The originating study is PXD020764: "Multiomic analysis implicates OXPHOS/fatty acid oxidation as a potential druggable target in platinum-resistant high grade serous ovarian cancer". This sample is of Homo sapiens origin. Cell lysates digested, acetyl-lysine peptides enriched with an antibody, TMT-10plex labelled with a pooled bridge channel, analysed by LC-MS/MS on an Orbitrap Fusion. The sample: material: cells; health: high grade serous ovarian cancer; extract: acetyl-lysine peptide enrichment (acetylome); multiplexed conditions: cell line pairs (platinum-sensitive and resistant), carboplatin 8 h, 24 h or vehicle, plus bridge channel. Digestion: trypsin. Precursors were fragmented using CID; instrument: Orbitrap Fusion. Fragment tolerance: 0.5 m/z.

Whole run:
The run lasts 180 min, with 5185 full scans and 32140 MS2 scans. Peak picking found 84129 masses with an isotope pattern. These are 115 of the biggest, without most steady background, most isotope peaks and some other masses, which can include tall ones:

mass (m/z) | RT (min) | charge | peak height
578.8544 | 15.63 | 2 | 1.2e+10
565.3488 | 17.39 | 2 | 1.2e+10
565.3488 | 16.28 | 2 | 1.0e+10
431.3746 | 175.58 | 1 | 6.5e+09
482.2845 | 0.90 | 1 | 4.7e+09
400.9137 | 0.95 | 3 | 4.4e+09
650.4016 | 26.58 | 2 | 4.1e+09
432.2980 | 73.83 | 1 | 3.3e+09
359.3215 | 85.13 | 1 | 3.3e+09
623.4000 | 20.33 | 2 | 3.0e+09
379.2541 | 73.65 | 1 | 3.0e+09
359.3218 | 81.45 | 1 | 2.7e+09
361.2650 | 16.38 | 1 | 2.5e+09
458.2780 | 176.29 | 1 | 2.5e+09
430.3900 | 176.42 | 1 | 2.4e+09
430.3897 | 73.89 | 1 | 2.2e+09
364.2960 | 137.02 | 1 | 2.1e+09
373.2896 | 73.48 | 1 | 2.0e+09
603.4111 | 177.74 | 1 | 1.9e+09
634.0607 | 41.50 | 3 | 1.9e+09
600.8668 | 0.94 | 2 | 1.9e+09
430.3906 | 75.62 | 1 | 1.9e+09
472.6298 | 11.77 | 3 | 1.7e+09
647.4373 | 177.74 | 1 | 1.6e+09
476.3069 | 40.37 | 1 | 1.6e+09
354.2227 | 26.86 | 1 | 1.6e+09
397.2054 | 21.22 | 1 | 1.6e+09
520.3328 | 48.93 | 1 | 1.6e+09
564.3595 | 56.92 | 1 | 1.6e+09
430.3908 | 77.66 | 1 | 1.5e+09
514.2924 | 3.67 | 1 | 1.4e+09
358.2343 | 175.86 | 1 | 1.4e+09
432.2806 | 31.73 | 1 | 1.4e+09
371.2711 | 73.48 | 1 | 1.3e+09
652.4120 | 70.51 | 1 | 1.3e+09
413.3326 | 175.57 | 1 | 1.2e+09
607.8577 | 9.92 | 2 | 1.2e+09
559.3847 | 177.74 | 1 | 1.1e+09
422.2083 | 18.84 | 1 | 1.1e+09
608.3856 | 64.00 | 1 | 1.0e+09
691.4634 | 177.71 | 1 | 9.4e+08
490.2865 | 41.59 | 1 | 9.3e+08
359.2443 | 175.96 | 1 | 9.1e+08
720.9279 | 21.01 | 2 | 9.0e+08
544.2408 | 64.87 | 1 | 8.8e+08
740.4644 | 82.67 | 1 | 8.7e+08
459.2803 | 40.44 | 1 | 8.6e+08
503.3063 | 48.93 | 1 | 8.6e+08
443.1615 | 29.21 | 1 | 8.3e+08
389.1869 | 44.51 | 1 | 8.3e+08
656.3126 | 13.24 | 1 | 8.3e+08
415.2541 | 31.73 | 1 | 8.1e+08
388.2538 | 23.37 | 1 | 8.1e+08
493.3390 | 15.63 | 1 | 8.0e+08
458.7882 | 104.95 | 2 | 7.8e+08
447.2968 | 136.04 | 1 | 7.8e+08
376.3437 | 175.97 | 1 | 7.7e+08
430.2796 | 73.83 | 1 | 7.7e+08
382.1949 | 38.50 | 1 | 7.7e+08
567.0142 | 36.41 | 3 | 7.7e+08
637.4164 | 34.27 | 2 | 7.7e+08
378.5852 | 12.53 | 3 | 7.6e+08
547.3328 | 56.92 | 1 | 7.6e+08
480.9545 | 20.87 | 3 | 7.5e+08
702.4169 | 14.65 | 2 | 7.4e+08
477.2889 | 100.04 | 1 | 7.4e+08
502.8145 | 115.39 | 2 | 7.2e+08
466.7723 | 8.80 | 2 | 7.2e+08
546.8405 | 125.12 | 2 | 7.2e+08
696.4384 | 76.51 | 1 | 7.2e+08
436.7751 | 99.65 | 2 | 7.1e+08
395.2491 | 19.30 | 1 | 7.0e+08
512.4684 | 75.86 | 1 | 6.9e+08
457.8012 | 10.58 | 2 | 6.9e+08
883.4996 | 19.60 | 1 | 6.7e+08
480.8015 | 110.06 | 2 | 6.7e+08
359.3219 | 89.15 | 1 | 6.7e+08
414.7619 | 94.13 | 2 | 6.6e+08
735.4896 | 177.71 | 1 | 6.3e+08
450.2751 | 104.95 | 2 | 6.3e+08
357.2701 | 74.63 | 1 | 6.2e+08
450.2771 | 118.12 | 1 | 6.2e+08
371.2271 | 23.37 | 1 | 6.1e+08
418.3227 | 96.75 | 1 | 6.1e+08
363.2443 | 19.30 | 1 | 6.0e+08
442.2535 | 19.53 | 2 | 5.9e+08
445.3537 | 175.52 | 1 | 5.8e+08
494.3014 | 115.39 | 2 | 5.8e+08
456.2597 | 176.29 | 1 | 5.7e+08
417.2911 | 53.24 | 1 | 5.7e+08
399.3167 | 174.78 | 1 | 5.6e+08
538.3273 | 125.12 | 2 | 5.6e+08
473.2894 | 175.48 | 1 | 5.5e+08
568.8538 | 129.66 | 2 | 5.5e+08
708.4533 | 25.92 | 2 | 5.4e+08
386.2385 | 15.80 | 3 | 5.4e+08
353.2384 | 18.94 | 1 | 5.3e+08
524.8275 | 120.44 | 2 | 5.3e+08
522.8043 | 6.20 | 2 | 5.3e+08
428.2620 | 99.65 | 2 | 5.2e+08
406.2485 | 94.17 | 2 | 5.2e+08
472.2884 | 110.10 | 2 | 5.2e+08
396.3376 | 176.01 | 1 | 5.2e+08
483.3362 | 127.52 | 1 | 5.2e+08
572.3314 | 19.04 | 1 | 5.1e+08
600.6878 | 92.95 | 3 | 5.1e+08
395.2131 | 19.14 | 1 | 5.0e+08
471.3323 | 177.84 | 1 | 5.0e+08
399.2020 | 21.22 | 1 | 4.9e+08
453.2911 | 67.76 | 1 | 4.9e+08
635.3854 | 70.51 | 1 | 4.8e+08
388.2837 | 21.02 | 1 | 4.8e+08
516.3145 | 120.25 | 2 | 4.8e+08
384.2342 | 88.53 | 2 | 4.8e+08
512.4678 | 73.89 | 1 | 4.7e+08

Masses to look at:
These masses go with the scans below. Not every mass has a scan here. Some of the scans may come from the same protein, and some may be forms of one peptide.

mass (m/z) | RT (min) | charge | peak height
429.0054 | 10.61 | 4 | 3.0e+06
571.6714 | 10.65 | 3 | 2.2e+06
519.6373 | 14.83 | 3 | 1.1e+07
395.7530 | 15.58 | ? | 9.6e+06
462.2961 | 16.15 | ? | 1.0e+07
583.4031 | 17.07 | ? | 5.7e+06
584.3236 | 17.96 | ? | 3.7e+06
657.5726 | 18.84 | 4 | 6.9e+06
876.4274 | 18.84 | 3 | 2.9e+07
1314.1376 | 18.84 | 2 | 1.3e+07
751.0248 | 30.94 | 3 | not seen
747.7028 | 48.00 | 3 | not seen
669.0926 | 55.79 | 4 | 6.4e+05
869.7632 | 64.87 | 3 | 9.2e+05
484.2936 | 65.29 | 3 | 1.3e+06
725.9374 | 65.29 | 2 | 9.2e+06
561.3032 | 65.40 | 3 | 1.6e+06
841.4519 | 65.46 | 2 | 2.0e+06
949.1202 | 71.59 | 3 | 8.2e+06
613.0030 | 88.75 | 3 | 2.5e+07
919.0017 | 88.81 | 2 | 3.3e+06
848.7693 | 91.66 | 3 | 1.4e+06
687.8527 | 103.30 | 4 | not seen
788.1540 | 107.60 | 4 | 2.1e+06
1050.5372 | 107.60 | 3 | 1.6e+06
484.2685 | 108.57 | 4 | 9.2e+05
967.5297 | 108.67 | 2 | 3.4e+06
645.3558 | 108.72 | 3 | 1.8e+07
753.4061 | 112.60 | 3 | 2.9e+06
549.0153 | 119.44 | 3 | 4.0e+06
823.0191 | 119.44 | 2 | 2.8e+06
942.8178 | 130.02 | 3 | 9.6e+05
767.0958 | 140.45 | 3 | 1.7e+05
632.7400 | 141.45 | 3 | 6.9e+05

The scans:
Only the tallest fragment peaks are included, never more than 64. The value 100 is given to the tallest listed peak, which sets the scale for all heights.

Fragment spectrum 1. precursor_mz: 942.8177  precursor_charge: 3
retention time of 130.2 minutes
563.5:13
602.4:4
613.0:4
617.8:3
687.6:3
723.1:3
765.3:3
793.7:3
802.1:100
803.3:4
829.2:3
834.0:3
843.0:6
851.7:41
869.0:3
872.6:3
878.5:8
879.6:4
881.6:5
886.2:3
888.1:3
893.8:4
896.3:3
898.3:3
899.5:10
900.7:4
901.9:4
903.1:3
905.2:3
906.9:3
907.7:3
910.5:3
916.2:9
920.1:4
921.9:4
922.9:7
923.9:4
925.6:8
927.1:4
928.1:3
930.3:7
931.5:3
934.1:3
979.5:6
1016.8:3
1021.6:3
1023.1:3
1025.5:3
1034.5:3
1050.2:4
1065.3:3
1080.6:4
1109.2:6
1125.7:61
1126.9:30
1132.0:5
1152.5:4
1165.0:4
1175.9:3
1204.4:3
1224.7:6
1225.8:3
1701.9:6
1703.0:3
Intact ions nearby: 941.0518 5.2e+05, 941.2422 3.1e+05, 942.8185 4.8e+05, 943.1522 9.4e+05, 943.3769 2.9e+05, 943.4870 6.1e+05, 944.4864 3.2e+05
Peak labels:
899.5  y8
1125.7  y10
563.5  y10++
1224.7  y11
613.0  y11++
602.4  b3
765.3  b4
878.5  b5
979.5  b6
802.1  b11++
1701.9  b12
851.7  b12++
916.2  y16-NH3++
879.6  b5 13C
900.7  y8 13C
1126.9  y10 13C
1225.8  y11 13C
1703.0  b12 13C
Suggested sequence: [TMT6plex]-VC[Carbamidomethyl]LYLTSC[Carbamidomethyl]VNYVPEPENSALLR
Estimated probability: 90%
Source protein: 26S proteasome non-ATPase regulatory subunit 2 (PSMD2, Q13200)

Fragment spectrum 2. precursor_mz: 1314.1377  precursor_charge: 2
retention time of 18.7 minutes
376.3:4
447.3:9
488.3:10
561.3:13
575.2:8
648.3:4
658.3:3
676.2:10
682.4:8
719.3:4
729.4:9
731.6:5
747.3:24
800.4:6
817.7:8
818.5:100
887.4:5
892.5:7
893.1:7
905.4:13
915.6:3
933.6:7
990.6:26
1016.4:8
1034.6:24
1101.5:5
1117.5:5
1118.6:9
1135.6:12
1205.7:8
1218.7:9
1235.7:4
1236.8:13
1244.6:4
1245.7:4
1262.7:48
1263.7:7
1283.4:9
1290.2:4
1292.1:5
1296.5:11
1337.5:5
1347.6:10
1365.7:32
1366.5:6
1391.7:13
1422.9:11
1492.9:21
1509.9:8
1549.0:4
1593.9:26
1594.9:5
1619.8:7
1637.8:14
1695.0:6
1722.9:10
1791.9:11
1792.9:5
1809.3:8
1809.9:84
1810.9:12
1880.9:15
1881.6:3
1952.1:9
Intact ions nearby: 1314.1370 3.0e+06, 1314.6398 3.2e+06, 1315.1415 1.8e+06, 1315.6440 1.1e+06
Peak labels:
376.3  y1
447.3  y2
561.3  y3
731.6  y4
933.6  y6
990.6  y7
1118.6  y8
1205.7  y9
1262.7  y10
1391.7  y11
1492.9  y12
1593.9  y13
1722.9  y14
1809.9  y15
1880.9  y16
1952.1  y17
488.3  b2
575.2  b3
676.2  b4
747.3  b5
905.4  b7
1034.6  b8
1135.6  b9
1236.8  b10
1365.7  b11
1422.9  b12
1509.9  b13
1637.8  b14
1695.0  b15
915.6  y6-H2O
1101.5  y8-NH3
1244.6  y10-H2O
658.3  b4-H2O
729.4  b5-H2O
887.4  b7-H2O
1016.4  b8-H2O
1117.5  b9-H2O
1218.7  b10-H2O
1347.6  b11-H2O
1619.8  b14-H2O
648.3  a4
719.3  a5
818.5  y5 or b6
1791.9  b16-H2O or y15-H2O
1263.7  y10 13C
1366.5  b11 13C
1594.9  y13 13C
1810.9  y15 13C
Suggested sequence: [TMT6plex]-EESTAASETTEGSQGDSK[Acetyl]NAK[TMT6plex]
Estimated probability: 99%
Source protein: CREB-binding protein (CREBBP, Q92793)

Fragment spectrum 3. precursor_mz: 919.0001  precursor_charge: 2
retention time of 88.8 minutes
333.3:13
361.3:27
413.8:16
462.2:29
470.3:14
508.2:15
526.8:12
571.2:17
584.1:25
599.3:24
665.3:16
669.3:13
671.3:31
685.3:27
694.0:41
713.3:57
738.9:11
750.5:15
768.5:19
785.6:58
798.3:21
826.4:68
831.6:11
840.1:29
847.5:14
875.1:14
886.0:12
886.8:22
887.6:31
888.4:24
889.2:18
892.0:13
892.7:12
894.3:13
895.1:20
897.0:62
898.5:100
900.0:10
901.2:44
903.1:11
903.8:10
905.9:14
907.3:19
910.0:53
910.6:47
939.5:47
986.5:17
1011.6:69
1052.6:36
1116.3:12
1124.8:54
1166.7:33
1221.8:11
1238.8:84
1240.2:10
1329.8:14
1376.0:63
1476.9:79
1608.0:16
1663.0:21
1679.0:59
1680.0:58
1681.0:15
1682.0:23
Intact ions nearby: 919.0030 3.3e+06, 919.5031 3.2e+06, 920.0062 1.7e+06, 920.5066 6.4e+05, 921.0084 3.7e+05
Peak labels:
508.2  y4
671.3  y5
785.6  y6
898.5  y7
1011.6  y8
1124.8  y9
1238.8  y10
1376.0  y11
1476.9  y12
738.9  y12++
361.3  b1
462.2  b2
599.3  b3
713.3  b4
826.4  b5
939.5  b6
470.3  b6++
1052.6  b7
526.8  b7++
1166.7  b8
584.1  b8++
1329.8  b9
665.3  b9++
694.0  b10++
750.5  b11++
1663.0  b12
768.5  y6-NH3
333.3  a1
571.2  a3
798.3  a5
910.0  precursor-H2O++
Suggested sequence: [TMT6plex]-MTHNLLLNYGLYR
Estimated probability: 99%
Source protein: Histone deacetylase 1 (HDAC1, Q13547) (or a close relative)

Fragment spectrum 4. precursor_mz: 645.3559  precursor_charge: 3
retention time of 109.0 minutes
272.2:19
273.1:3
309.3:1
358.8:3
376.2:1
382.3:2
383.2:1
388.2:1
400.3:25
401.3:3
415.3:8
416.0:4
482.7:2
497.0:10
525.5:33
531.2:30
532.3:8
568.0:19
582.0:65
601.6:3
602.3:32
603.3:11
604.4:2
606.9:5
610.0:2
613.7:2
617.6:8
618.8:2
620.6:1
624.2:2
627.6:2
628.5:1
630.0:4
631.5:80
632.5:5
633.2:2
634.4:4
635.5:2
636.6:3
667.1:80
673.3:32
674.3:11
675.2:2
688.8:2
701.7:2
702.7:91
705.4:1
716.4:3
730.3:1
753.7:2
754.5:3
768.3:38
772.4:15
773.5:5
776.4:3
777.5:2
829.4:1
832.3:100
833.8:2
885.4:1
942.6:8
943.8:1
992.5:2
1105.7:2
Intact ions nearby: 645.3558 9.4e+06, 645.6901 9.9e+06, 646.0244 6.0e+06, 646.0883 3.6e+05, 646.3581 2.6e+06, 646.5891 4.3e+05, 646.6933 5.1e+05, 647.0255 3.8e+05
Peak labels:
272.2  y2
400.3  y3
531.2  y4
602.3  y5
673.3  y6
772.4  y7
942.6  y9
610.0  y11++
716.4  b4
358.8  b4++
415.3  b5++
497.0  b6++
525.5  b7++
582.0  b8++
631.5  b9++
667.1  b10++
702.7  b11++
768.3  b12++
832.3  b13++
401.3  y3 13C
532.3  y4 13C
603.3  y5 13C
674.3  y6 13C
773.5  y7 13C
943.8  y9 13C
Suggested sequence: [TMT6plex]-SHYVLYGLVAAMQPR
Estimated probability: 99%
Source protein: 26S proteasome non-ATPase regulatory subunit 2 (PSMD2, Q13200)

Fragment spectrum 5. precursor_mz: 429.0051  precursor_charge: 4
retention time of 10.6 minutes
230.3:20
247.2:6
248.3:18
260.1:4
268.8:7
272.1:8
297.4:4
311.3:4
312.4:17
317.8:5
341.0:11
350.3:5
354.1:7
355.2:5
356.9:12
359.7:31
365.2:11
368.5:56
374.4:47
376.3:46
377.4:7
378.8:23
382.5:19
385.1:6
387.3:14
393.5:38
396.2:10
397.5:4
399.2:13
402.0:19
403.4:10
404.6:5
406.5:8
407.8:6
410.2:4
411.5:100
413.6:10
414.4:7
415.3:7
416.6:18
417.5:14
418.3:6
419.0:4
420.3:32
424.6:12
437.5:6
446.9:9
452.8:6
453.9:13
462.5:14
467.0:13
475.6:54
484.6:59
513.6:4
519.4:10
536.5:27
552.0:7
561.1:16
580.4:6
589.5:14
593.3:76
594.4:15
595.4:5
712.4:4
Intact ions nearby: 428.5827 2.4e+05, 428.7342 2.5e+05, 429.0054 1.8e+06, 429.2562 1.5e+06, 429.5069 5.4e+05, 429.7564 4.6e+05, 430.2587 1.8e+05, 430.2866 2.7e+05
Peak labels:
376.3  y1
536.5  y2
593.3  y3
382.5  y4++
712.4  b4
356.9  b4++
475.6  b6++
561.1  b7++
374.4  b7+++
589.5  b8++
393.5  b8+++
467.0  b6-H2O++
377.4  y1 13C
594.4  y3 13C
Suggested sequence: [TMT6plex]-RVVQHTK[Acetyl]GC[Carbamidomethyl]K[TMT6plex]
Estimated probability: 95%
Source protein: CREB-binding protein (CREBBP, Q92793) (or a close relative)

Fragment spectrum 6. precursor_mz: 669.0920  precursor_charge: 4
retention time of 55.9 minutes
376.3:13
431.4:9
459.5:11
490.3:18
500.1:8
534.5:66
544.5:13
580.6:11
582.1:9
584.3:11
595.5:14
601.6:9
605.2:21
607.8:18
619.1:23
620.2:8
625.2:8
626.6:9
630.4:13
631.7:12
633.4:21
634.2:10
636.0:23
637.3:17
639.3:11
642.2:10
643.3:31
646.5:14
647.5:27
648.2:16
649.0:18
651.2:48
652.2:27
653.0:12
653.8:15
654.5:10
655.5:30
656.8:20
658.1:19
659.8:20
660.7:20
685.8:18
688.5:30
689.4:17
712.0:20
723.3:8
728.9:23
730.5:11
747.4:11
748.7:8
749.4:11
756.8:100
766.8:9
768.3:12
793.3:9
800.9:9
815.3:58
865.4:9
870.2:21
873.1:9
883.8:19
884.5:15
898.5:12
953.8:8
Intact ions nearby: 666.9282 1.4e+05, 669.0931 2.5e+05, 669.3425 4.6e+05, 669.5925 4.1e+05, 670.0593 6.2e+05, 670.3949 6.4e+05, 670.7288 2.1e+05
Peak labels:
376.3  y1
490.3  y2
619.1  y3
747.4  y4
712.0  y9++
793.3  y10++
584.3  b3
655.5  b4
815.3  b11++
643.3  y8++ or b13+++
730.5  b10++ or y4-NH3
620.2  y3 13C
Suggested sequence: [TMT6plex]-QLIALC[Carbamidomethyl]C[Carbamidomethyl]YHAK[Acetyl]HC[Carbamidomethyl]QENK[TMT6plex]
Estimated probability: 99%
Source protein: CREB-binding protein (CREBBP, Q92793) (or a close relative)

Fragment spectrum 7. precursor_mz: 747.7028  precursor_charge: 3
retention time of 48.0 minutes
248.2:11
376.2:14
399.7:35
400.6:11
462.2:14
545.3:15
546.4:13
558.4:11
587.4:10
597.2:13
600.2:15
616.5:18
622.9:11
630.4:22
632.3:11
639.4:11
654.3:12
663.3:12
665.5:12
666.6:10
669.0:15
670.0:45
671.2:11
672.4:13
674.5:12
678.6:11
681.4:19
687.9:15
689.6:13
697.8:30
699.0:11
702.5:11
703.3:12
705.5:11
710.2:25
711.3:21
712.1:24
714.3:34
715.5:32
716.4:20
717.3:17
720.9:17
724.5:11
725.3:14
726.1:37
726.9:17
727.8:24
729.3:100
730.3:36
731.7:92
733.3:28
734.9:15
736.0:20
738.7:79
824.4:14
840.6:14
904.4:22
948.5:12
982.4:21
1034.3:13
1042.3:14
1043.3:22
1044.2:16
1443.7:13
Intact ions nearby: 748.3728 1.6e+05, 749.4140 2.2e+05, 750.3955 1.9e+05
Peak labels:
982.4  y7
600.2  y9++
1443.7  y11
399.7  b5++
630.4  b9++
712.1  b10++
840.6  b12++
904.4  b13++
1034.3  b15++
545.3  y4-NH3
714.3  y5-H2O
558.4  a3
665.5  y10++ or b4-H2O
Suggested sequence: [TMT6plex]-SIRPDNMSEYSK[Acetyl]QMQR
Estimated probability: 99%
Source protein: Histone deacetylase 1 (HDAC1, Q13547) (or a close relative)

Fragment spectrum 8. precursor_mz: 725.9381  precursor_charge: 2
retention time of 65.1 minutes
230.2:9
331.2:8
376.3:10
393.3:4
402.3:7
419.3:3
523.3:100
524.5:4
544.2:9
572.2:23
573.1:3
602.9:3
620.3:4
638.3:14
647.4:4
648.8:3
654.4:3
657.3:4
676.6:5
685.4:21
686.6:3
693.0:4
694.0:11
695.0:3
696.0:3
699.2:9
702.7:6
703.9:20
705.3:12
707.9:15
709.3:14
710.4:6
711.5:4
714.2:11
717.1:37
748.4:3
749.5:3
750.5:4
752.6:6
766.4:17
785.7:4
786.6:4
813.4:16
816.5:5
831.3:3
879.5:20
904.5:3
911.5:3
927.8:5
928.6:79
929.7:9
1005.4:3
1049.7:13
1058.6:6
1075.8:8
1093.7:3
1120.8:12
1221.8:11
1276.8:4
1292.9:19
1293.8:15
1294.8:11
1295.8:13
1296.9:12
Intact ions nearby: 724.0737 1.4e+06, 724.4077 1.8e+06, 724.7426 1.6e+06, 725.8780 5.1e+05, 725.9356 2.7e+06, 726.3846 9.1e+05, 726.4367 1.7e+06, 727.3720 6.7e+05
Peak labels:
376.3  y1
523.3  y2
638.3  y3
766.4  y4
879.5  y5
1049.7  y6
1120.8  y7
331.2  b1
402.3  b2
572.2  b3
685.4  b4
813.4  b5
928.6  b6
620.3  y3-H2O
748.4  y4-H2O
749.5  y4-NH3
911.5  b6-NH3
1058.6  b7-NH3
544.2  a3
717.1  precursor-H2O++
524.5  y2 13C
573.1  b3 13C
929.7  b6 13C
Suggested sequence: [TMT6plex]-TAK[Acetyl]LQDFK[TMT6plex]
Estimated probability: 99%
Source protein: Serine hydroxymethyltransferase, mitochondrial (SHMT2, P34897)

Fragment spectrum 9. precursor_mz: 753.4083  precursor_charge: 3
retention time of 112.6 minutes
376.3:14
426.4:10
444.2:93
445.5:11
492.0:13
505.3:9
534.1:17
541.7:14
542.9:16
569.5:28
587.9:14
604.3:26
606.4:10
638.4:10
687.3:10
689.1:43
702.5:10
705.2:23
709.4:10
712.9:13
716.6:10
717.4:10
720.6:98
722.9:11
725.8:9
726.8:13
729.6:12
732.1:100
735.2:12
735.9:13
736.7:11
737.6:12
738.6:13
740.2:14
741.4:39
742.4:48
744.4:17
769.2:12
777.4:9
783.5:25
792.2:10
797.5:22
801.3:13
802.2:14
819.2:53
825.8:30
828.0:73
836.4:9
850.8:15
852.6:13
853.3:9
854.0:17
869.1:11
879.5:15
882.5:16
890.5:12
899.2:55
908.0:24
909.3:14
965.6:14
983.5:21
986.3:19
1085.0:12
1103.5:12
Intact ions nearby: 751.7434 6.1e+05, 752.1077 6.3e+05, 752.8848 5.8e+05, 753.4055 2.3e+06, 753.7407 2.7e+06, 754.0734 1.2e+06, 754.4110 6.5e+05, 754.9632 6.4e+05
Peak labels:
444.2  y4
604.3  y5
705.2  y6
819.2  y7
1103.5  y9
587.9  y10++
638.4  y11++
738.6  y13++
783.5  b5
983.5  b7
720.6  b11++
777.4  b12++
828.0  b13++
908.0  b14++
801.3  y7-H2O
569.5  b9-H2O++
965.6  y17++ or b7-H2O
Suggested sequence: [TMT6plex]-VLELVSITANK[Acetyl]NTC[Carbamidomethyl]PGDR
Estimated probability: 99%
Source protein: Serine hydroxymethyltransferase, mitochondrial (SHMT2, P34897)

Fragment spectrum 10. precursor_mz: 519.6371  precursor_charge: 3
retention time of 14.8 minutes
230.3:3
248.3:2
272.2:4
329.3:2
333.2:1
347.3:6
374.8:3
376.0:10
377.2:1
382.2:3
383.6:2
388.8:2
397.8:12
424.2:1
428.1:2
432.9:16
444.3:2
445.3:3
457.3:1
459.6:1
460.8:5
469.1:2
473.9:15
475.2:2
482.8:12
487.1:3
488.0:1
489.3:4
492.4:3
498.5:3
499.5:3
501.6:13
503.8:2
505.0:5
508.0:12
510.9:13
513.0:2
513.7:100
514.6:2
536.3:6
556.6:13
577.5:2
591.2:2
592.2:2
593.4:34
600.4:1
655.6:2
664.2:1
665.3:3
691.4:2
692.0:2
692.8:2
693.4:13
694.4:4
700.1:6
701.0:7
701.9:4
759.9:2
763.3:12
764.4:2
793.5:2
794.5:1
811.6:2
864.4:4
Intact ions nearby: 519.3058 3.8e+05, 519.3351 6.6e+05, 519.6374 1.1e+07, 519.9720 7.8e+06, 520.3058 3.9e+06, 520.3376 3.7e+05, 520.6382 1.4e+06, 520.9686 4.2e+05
Relative to scan 5, this peptide measures about 156.10 Da lighter. Shared peaks include that scan's y1, y2, y3 and y4++. Shifted by that mass, divided by the ion's charge: that scan's b6++ to 397.8 (b5++ here), b7++ to 482.8 (b6++ here).
Peak labels:
376.0  y1
536.3  y2
593.4  y3
763.3  y4
382.2  y4++
864.4  y5
432.9  y5++
501.6  y6++
428.1  b2
693.4  b4
347.3  b4++
397.8  b5++
482.8  b6++
473.9  b6-H2O++
556.6  b3 or y7-H2O++
513.7  precursor-H2O+++
694.4  b4 13C
764.4  y4 13C
Suggested sequence: [TMT6plex]-VVQHTK[Acetyl]GC[Carbamidomethyl]K[TMT6plex]
Estimated probability: 99%
Source protein: CREB-binding protein (CREBBP, Q92793) (or a close relative)

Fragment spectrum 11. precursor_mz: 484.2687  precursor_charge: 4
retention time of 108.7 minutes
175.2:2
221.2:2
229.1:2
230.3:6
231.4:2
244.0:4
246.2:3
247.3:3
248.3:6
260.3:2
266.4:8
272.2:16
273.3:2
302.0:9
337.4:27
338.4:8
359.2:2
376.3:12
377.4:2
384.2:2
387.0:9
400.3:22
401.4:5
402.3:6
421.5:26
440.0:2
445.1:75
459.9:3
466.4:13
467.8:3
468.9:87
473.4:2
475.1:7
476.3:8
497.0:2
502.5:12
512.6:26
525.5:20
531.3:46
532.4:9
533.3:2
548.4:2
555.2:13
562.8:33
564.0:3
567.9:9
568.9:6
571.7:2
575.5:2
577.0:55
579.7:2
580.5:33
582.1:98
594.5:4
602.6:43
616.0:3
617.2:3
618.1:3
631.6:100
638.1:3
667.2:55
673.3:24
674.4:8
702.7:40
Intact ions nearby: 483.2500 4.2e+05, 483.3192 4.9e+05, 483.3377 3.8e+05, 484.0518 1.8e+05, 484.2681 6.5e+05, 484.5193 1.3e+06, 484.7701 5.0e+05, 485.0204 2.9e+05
The same neutral mass as scan 4, in a different charge state and at about the same time. Recurring here: scan 4's b8++, b9++, b10++, b11++, y2, y3, y4 and y6.
Peak labels:
175.2  y1
272.2  y2
400.3  y3
531.3  y4
302.0  y5++
673.3  y6
337.4  y6++
387.0  y7++
525.5  b7++
582.1  b8++
631.6  b9++
667.2  b10++
702.7  b11++
401.4  y3 13C
532.4  y4 13C
674.4  y6 13C
Suggested sequence: [TMT6plex]-SHYVLYGLVAAMQPR
Estimated probability: 99%
Source protein: 26S proteasome non-ATPase regulatory subunit 2 (PSMD2, Q13200)

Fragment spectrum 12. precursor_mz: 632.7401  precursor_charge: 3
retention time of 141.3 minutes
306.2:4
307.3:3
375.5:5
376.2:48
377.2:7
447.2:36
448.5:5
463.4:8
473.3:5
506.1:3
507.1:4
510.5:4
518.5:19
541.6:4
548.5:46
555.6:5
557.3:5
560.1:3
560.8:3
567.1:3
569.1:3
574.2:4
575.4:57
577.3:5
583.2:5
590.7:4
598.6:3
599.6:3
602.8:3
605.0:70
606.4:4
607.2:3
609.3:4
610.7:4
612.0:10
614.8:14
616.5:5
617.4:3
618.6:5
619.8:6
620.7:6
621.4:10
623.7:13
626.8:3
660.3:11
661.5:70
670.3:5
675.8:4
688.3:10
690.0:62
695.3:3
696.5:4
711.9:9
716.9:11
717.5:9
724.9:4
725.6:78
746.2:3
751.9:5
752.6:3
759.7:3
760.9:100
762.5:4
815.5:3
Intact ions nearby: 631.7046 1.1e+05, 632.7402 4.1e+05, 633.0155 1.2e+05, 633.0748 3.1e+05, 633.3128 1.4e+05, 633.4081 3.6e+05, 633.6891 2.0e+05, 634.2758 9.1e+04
Peak labels:
376.2  y1
447.2  y2
518.5  y3
575.4  y4
688.3  y5
621.4  y11++
548.5  b9++
605.0  b10++
661.5  b11++
690.0  b12++
725.6  b13++
760.9  b14++
377.2  y1 13C
Suggested sequence: [TMT6plex]-LAIQLGAQALLGAAK[TMT6plex]
Estimated probability: 90%
Source protein: Pyrroline-5-carboxylate reductase 2 (PYCR2, Q96C36)

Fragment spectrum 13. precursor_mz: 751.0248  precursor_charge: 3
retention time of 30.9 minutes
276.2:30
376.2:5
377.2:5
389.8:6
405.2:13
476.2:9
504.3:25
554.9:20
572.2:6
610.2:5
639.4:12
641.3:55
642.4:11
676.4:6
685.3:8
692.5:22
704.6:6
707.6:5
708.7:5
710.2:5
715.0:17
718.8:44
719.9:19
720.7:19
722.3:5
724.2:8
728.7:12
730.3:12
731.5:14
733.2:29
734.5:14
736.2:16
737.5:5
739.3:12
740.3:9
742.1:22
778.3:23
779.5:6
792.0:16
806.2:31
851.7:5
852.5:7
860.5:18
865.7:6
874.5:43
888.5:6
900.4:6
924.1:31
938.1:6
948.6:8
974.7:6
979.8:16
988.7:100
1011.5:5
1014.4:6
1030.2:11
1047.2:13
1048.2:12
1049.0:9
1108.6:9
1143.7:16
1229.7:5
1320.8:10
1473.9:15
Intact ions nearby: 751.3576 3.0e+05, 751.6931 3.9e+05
Peak labels:
276.2  y2
405.2  y3
504.3  y4
641.3  y5
778.3  y6
389.8  y6++
948.6  y7
1108.6  y8
554.9  y8++
676.4  y10++
888.5  y13++
938.1  y14++
377.2  b1
476.2  b2
639.4  b3
900.4  b5
1014.4  b6
1143.7  b7
572.2  b7++
1473.9  b9
737.5  b9++
806.2  b10++
874.5  b11++
924.1  b12++
988.7  b13++
1030.2  b14-H2O++
642.4  y5 13C
779.5  y6 13C
Suggested sequence: [TMT6plex]-FVYTC[Carbamidomethyl]NEC[Carbamidomethyl]K[Acetyl]HHVETR
Estimated probability: 99%
Source protein: CREB-binding protein (CREBBP, Q92793) (or a close relative)

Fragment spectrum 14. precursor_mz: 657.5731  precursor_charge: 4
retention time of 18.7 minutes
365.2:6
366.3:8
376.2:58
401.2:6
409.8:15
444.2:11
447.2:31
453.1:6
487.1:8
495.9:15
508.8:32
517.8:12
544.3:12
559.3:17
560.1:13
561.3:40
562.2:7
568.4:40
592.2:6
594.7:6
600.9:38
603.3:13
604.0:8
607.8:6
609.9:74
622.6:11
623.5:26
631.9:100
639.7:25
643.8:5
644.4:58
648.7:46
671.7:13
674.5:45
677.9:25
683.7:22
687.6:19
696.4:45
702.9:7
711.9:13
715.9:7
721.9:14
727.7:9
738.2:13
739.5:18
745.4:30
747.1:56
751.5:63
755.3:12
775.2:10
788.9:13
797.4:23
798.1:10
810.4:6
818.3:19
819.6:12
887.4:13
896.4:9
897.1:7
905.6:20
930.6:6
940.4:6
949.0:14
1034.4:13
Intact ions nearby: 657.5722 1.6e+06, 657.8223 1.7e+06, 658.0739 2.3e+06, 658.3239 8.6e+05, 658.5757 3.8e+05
Same neutral mass as scan 2, at another charge and at about the same time. Shared peaks include scan 2's b8, y1, y2 and y3.
Peak labels:
376.2  y1
447.2  y2
561.3  y3
366.3  y4++
495.9  y7++
603.3  y9++
631.9  y10++
696.4  y11++
747.1  y12++
797.4  y13++
1034.4  b8
711.9  b12++
755.3  b13++
819.6  b14++
949.0  b17++
887.4  b7-H2O
609.9  b10-H2O++
674.5  b11-H2O++
702.9  b12-H2O++
810.4  b14-H2O++
409.8  y5++ or b6++
818.3  b6 or y5
896.4  b16-H2O++ or y15-H2O++
905.6  y15++ or b16++
562.2  y3 13C
Suggested sequence: [TMT6plex]-EESTAASETTEGSQGDSK[Acetyl]NAK[TMT6plex]
Estimated probability: 99%
Source protein: CREB-binding protein (CREBBP, Q92793)

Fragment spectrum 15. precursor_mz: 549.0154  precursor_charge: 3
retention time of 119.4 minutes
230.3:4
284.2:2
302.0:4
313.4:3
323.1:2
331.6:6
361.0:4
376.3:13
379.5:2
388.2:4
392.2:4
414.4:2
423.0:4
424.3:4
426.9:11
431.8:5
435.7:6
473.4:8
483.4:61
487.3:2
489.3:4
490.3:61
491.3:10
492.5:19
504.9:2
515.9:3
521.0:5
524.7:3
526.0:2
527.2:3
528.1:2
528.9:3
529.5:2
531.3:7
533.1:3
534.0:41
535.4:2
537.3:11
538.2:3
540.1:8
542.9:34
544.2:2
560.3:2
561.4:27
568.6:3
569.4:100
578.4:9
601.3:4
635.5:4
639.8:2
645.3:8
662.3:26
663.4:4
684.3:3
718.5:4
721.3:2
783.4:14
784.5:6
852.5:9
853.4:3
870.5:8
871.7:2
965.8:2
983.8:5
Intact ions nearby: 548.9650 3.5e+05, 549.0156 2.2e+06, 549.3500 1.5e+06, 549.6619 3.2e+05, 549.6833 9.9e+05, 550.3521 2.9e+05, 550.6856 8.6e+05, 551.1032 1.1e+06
Relative to scan 9, this peptide measures about 613.18 Da lighter. Shared peaks include scan 9's b5 and b7. Moved by the same mass, divided by the ion's charge: scan 9's y9 to 490.3 (y2 here), y13++ to 431.8 (y6++ here).
Peak labels:
376.3  y1
490.3  y2
561.4  y3
662.3  y4
388.2  y5++
431.8  y6++
684.3  b4
783.4  b5
870.5  b6
983.8  b7
492.5  b7++
542.9  b8++
578.4  b9++
645.3  y4-NH3
424.3  b2-H2O
852.5  b6-H2O
426.9  b6-H2O++
483.4  b7-H2O++
534.0  b8-H2O++
569.4  b9-H2O++
414.4  a2
491.3  y2 13C
663.4  y4 13C
784.5  b5 13C
853.4  b6-H2O 13C
871.7  b6 13C
Suggested sequence: [TMT6plex]-VLELVSITANK[TMT6plex]
Estimated probability: 99%
Source protein: Serine hydroxymethyltransferase, mitochondrial (SHMT2, P34897)

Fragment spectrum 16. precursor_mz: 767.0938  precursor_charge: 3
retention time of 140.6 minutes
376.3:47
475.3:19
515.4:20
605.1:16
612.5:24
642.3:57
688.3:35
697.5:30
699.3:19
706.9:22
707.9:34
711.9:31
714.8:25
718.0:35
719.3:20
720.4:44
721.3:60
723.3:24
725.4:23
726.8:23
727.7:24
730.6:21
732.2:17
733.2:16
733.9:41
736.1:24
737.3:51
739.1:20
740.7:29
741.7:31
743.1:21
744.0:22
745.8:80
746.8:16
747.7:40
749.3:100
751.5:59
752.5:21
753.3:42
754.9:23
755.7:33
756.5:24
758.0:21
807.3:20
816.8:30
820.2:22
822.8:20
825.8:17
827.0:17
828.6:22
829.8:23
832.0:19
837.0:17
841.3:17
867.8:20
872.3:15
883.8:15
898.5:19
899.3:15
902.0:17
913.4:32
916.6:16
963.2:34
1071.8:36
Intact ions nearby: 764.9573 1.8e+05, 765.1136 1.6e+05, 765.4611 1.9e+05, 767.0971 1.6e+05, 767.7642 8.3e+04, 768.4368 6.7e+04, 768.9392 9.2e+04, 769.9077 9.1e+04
Peak labels: nothing assigned
Suggested sequence: not identified

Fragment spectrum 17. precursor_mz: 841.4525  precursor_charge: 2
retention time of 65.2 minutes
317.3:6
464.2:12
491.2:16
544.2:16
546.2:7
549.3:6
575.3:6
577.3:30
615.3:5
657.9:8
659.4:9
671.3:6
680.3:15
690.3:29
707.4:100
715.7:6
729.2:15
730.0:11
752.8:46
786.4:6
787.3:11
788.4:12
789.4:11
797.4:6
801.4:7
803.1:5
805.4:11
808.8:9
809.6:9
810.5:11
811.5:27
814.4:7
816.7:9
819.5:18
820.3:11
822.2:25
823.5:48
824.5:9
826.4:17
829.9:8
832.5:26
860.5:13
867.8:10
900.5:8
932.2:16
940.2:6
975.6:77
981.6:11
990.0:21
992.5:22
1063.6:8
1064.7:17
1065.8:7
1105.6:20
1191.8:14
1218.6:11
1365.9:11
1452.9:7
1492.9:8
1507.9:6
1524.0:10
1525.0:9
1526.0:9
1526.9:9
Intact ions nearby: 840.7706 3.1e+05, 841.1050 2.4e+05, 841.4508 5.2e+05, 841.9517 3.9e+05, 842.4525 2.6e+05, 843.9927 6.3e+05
Peak labels:
491.2  y4
707.4  y6
822.2  y7
992.5  y8
1105.6  y9
1218.6  y10
1365.9  y11
317.3  b1
464.2  b2
577.3  b3
860.5  b5
975.6  b6
1191.8  b8
1507.9  b11
549.3  a3
690.3  b4 or y6-NH3
Suggested sequence: [TMT6plex]-SFLLK[Acetyl]DSETSQR
Estimated probability: 99%
Source protein: Serine hydroxymethyltransferase, mitochondrial (SHMT2, P34897)

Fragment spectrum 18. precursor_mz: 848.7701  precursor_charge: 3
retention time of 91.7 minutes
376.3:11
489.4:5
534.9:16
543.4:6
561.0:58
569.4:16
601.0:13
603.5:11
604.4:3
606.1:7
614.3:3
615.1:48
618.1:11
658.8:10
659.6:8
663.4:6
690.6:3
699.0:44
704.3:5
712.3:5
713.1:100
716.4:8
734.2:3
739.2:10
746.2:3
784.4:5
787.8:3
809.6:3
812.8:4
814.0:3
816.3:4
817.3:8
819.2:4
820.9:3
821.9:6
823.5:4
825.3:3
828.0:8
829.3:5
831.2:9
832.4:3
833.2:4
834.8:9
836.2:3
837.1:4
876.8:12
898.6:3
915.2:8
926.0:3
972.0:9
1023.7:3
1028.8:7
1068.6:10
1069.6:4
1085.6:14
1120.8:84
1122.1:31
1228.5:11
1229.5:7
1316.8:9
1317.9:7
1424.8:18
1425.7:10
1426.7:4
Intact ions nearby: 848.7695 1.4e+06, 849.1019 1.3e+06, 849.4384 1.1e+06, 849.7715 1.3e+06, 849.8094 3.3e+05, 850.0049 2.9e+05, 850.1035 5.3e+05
Peak labels:
376.3  y1
489.4  y2
603.5  y3
716.4  y4
876.8  y5
1023.7  y6
1120.8  y7
561.0  y7++
1316.8  y9
658.8  y9++
739.2  y10++
784.4  b4
1068.6  b6
534.9  b6++
1228.5  b7
615.1  b7++
663.4  b8++
1424.8  b9
713.1  b9++
834.8  b11++
915.2  b12++
604.4  y3 13C
1069.6  b6 13C
1229.5  b7 13C
1317.9  y9 13C
1425.7  b9 13C
Suggested sequence: [TMT6plex]-HC[Carbamidomethyl]QENK[Acetyl]C[Carbamidomethyl]PVPFC[Carbamidomethyl]LNIK[TMT6plex]
Estimated probability: 99%
Source protein: CREB-binding protein (CREBBP, Q92793) (or a close relative)

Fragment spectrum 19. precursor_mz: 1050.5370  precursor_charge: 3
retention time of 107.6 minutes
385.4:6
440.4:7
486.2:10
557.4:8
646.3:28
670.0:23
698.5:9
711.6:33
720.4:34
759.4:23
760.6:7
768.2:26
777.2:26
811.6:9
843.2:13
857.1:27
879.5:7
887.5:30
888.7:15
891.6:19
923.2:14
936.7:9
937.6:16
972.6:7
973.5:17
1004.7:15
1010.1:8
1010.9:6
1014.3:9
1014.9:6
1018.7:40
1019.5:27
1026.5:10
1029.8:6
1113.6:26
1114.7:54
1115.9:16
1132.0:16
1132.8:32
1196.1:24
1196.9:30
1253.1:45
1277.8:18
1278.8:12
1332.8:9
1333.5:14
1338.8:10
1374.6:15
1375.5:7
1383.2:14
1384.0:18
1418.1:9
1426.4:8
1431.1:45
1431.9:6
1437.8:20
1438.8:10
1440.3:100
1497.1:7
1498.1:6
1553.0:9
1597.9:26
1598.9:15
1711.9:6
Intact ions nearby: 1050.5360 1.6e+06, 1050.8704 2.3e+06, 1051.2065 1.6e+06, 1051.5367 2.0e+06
Peak labels:
385.4  y3
486.2  y4
646.3  y5
759.4  y6
887.5  y7
1114.7  y9
1277.8  y10
1437.8  y11
1597.9  y12
879.5  b3
440.4  b3++
1113.6  b5
557.4  b5++
1338.8  b7
670.0  b7++
720.4  b8++
1553.0  b9
777.2  b9++
857.1  b10++
1018.7  b12++
1132.0  b14++
1196.1  b15++
1253.1  b16++
1332.8  b17++
1383.2  b18++
1431.1  b19-H2O++
1278.8  y10 13C
1438.8  y11 13C
1598.9  y12 13C
Suggested sequence: [TMT6plex]-K[TMT6plex]YEFSPQTLC[Carbamidomethyl]C[Carbamidomethyl]YGK[Acetyl]QLC[Carbamidomethyl]TIPR
Estimated probability: 99%
Source protein: CREB-binding protein (CREBBP, Q92793)

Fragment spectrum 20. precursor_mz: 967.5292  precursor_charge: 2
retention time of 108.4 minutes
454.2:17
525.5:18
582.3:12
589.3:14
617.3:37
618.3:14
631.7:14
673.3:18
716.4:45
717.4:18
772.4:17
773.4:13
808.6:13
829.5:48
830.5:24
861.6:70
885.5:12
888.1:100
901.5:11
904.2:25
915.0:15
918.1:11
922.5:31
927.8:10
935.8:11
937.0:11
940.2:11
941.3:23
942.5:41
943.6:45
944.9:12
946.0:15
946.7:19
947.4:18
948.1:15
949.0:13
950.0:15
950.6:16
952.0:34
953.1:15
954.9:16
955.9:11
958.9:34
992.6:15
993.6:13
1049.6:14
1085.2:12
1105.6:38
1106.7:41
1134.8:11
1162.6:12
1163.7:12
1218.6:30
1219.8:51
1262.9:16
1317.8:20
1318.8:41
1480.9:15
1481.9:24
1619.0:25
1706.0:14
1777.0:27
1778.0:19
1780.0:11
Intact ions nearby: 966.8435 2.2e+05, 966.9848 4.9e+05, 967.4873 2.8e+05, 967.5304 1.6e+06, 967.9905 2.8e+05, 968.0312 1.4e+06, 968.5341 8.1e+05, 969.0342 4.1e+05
Same neutral mass as scan 4, in a different charge state. Shared peaks include that scan's b4, b7++, y6, y7 and y9.
Peak labels:
673.3  y6
772.4  y7
885.5  y8
942.5  y9
1105.6  y10
1218.6  y11
1317.8  y12
1480.9  y13
454.2  b2
617.3  b3
716.4  b4
829.5  b5
992.6  b6
1049.6  b7
525.5  b7++
1162.6  b8
589.3  a3
958.9  precursor-H2O++
618.3  b3 13C
717.4  b4 13C
830.5  b5 13C
Suggested sequence: [TMT6plex]-SHYVLYGLVAAMQPR
Estimated probability: 99%
Source protein: 26S proteasome non-ATPase regulatory subunit 2 (PSMD2, Q13200)

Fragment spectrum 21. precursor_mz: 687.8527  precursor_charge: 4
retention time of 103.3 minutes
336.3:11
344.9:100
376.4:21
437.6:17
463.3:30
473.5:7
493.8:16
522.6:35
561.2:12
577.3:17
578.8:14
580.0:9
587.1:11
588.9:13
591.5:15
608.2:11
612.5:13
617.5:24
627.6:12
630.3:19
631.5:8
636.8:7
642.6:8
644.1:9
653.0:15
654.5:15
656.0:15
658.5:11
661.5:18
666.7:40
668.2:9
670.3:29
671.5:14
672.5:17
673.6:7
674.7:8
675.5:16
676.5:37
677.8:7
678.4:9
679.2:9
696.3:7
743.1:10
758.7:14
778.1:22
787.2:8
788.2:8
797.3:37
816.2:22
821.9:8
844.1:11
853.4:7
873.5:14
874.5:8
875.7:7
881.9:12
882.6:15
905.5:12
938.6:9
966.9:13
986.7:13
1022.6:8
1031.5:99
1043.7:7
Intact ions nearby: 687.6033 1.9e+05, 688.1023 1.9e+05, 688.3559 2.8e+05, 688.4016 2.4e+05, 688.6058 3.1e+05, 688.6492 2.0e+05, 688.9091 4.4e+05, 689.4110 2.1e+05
Peak labels:
376.4  y1
463.3  y2
344.9  y4++
588.9  y9++
617.5  y10++
797.3  y13++
853.4  y14++
881.9  y15++
938.6  y16++
630.3  b3
816.2  b4
873.5  b5
986.7  b6
493.8  b6++
1043.7  b7
522.6  b7++
578.8  b8++
758.7  b11++
787.2  b12++
966.9  y17++ or b16++
631.5  b3 13C
Suggested sequence: [TMT6plex]-MVK[Acetyl]WGLGLDDEGSSQGEPQSK[TMT6plex]
Estimated probability: 99%
Source protein: CREB-binding protein (CREBBP, Q92793)

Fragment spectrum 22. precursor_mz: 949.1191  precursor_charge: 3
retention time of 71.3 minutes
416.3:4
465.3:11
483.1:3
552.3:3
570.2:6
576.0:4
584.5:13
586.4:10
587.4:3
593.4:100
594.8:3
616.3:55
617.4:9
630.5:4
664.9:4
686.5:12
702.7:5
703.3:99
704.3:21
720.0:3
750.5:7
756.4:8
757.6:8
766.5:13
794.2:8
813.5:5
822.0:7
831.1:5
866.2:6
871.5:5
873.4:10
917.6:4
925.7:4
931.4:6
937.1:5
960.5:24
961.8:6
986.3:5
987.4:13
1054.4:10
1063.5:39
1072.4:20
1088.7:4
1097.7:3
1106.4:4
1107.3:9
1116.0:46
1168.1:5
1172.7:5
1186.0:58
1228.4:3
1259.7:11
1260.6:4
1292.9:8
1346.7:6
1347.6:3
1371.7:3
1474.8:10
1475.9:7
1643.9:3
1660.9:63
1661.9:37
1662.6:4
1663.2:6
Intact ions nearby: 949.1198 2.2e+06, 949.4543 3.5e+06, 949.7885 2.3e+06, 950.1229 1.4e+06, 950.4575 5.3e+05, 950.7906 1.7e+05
Peak labels:
616.3  y5
703.3  y6
873.4  y7
960.5  y8
1088.7  y9
1186.0  y10
593.4  y10++
1371.7  y12
686.5  y12++
750.5  y13++
794.2  y14++
866.2  y16++
416.3  b1
586.4  b3
756.4  b5
871.5  b6
1172.7  b9
1259.7  b10
1346.7  b11
1474.8  b12
766.5  b13++
1660.9  b14
831.1  b14++
987.4  b17++
1072.4  b18++
1116.0  b19++
1228.4  b21++
1292.9  b22++
1097.7  b8-H2O
757.6  b13-H2O++
822.0  b14-H2O++
1063.5  b18-H2O++ or b18-NH3++
587.4  b3 13C
617.4  y5 13C
704.3  y6 13C
1260.6  b10 13C
1347.6  b11 13C
1475.9  b12 13C
1661.9  b14 13C
Suggested sequence: [TMT6plex]-WGLGLDDEGSSQGEPQSK[Acetyl]SPQESR
Estimated probability: 99%
Source protein: CREB-binding protein (CREBBP, Q92793)

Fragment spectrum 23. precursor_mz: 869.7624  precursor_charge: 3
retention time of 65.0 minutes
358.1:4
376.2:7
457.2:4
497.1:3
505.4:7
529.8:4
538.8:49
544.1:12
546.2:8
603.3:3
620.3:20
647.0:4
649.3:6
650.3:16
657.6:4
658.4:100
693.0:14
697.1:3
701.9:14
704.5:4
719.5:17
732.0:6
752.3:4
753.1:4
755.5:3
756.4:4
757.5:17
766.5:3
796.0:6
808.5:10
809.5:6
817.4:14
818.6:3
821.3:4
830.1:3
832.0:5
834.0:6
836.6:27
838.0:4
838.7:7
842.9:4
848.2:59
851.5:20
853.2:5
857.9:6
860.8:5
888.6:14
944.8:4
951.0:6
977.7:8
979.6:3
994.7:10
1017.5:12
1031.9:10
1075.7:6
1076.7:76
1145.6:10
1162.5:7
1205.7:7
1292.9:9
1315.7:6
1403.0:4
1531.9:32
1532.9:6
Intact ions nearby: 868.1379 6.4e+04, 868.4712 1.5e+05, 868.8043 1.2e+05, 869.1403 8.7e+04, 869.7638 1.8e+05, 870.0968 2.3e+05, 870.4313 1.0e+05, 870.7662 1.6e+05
Peak labels:
376.2  y1
505.4  y2
620.3  y3
719.5  y4
848.2  y5
979.6  y6
1076.7  y7
538.8  y7++
1205.7  y8
647.0  y9++
732.0  y10++
796.0  y11++
704.5  b4
817.4  b5
888.6  b6
1017.5  b7
1145.6  b8
1315.7  b9
658.4  b9++
701.9  b10++
1531.9  b11
766.5  b11++
994.7  b15++
851.5  y12-H2O++
693.0  b10-H2O++
757.5  b11-H2O++
818.6  b5 13C
1532.9  b11 13C
Suggested sequence: [TMT6plex]-EETDIAEQK[Acetyl]SEPMEVDEK[TMT6plex]
Estimated probability: 99%
Source protein: CREB-binding protein (CREBBP, Q92793)

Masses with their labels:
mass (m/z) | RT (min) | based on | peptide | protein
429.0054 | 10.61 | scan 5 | [TMT6plex]-RVVQHTK[Acetyl]GC[Carbamidomethyl]K[TMT6plex] | CREBBP (or a close relative)
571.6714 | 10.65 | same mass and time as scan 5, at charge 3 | [TMT6plex]-RVVQHTK[Acetyl]GC[Carbamidomethyl]K[TMT6plex] | CREBBP (or a close relative)
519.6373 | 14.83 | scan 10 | [TMT6plex]-VVQHTK[Acetyl]GC[Carbamidomethyl]K[TMT6plex] | CREBBP (or a close relative)
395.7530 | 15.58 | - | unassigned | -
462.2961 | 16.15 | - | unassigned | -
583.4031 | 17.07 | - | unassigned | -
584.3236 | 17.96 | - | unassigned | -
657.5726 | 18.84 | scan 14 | [TMT6plex]-EESTAASETTEGSQGDSK[Acetyl]NAK[TMT6plex] | CREBBP
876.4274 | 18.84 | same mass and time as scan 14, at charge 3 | [TMT6plex]-EESTAASETTEGSQGDSK[Acetyl]NAK[TMT6plex] | CREBBP
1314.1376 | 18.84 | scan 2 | [TMT6plex]-EESTAASETTEGSQGDSK[Acetyl]NAK[TMT6plex] | CREBBP
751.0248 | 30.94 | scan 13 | [TMT6plex]-FVYTC[Carbamidomethyl]NEC[Carbamidomethyl]K[Acetyl]HHVETR | CREBBP (or a close relative)
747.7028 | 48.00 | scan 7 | [TMT6plex]-SIRPDNMSEYSK[Acetyl]QMQR | HDAC1 (or a close relative)
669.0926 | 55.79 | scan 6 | [TMT6plex]-QLIALC[Carbamidomethyl]C[Carbamidomethyl]YHAK[Acetyl]HC[Carbamidomethyl]QENK[TMT6plex] | CREBBP (or a close relative)
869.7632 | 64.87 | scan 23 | [TMT6plex]-EETDIAEQK[Acetyl]SEPMEVDEK[TMT6plex] | CREBBP
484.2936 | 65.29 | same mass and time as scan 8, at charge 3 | [TMT6plex]-TAK[Acetyl]LQDFK[TMT6plex] | SHMT2
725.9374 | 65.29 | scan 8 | [TMT6plex]-TAK[Acetyl]LQDFK[TMT6plex] | SHMT2
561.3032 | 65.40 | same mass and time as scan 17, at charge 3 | [TMT6plex]-SFLLK[Acetyl]DSETSQR | SHMT2
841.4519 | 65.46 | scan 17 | [TMT6plex]-SFLLK[Acetyl]DSETSQR | SHMT2
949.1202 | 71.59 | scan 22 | [TMT6plex]-WGLGLDDEGSSQGEPQSK[Acetyl]SPQESR | CREBBP
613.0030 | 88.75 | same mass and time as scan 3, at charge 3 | [TMT6plex]-MTHNLLLNYGLYR | HDAC1 (or a close relative)
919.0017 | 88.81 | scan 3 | [TMT6plex]-MTHNLLLNYGLYR | HDAC1 (or a close relative)
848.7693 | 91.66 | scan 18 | [TMT6plex]-HC[Carbamidomethyl]QENK[Acetyl]C[Carbamidomethyl]PVPFC[Carbamidomethyl]LNIK[TMT6plex] | CREBBP (or a close relative)
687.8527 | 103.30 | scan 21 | [TMT6plex]-MVK[Acetyl]WGLGLDDEGSSQGEPQSK[TMT6plex] | CREBBP
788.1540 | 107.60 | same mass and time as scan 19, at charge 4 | [TMT6plex]-K[TMT6plex]YEFSPQTLC[Carbamidomethyl]C[Carbamidomethyl]YGK[Acetyl]QLC[Carbamidomethyl]TIPR | CREBBP
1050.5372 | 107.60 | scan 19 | [TMT6plex]-K[TMT6plex]YEFSPQTLC[Carbamidomethyl]C[Carbamidomethyl]YGK[Acetyl]QLC[Carbamidomethyl]TIPR | CREBBP
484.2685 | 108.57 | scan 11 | [TMT6plex]-SHYVLYGLVAAMQPR | PSMD2
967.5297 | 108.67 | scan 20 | [TMT6plex]-SHYVLYGLVAAMQPR | PSMD2
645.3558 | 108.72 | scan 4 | [TMT6plex]-SHYVLYGLVAAMQPR | PSMD2
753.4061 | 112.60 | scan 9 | [TMT6plex]-VLELVSITANK[Acetyl]NTC[Carbamidomethyl]PGDR | SHMT2
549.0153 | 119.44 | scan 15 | [TMT6plex]-VLELVSITANK[TMT6plex] | SHMT2
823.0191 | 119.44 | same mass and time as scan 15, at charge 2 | [TMT6plex]-VLELVSITANK[TMT6plex] | SHMT2
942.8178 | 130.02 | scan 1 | [TMT6plex]-VC[Carbamidomethyl]LYLTSC[Carbamidomethyl]VNYVPEPENSALLR | PSMD2
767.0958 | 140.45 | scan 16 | unassigned | -
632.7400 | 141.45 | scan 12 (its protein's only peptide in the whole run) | [TMT6plex]-LAIQLGAQALLGAAK[TMT6plex] | PYCR2 (rests on one peptide)

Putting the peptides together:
- Scans 1, 4, 11 and 20: 2 peptides of 26S proteasome non-ATPase regulatory subunit 2 (PSMD2, Q13200). These scans cover residues 229-250 and 814-828 of its 908 residues.
- Scans 2, 5, 6, 10, 13, 14, 18, 19, 21, 22 and 23: 10 peptides of CREB-binding protein (CREBBP, Q92793). These scans cover residues 1034-1051, 1203-1223, 1566-1586, 1703-1717, 1742-1768, 1800-1809 and 1821-1847 of its 2442 residues. 5 of the peptides could also come from a close relative.
- Scans 3 and 7: 2 peptides of Histone deacetylase 1 (HDAC1, Q13547). These scans cover residues 37-49 and 78-93 of its 482 residues. Each could also come from a close relative.
- Scans 8, 9, 15 and 17: 4 peptides of Serine hydroxymethyltransferase, mitochondrial (SHMT2, P34897). These scans cover residues 399-416 and 462-481 of its 504 residues.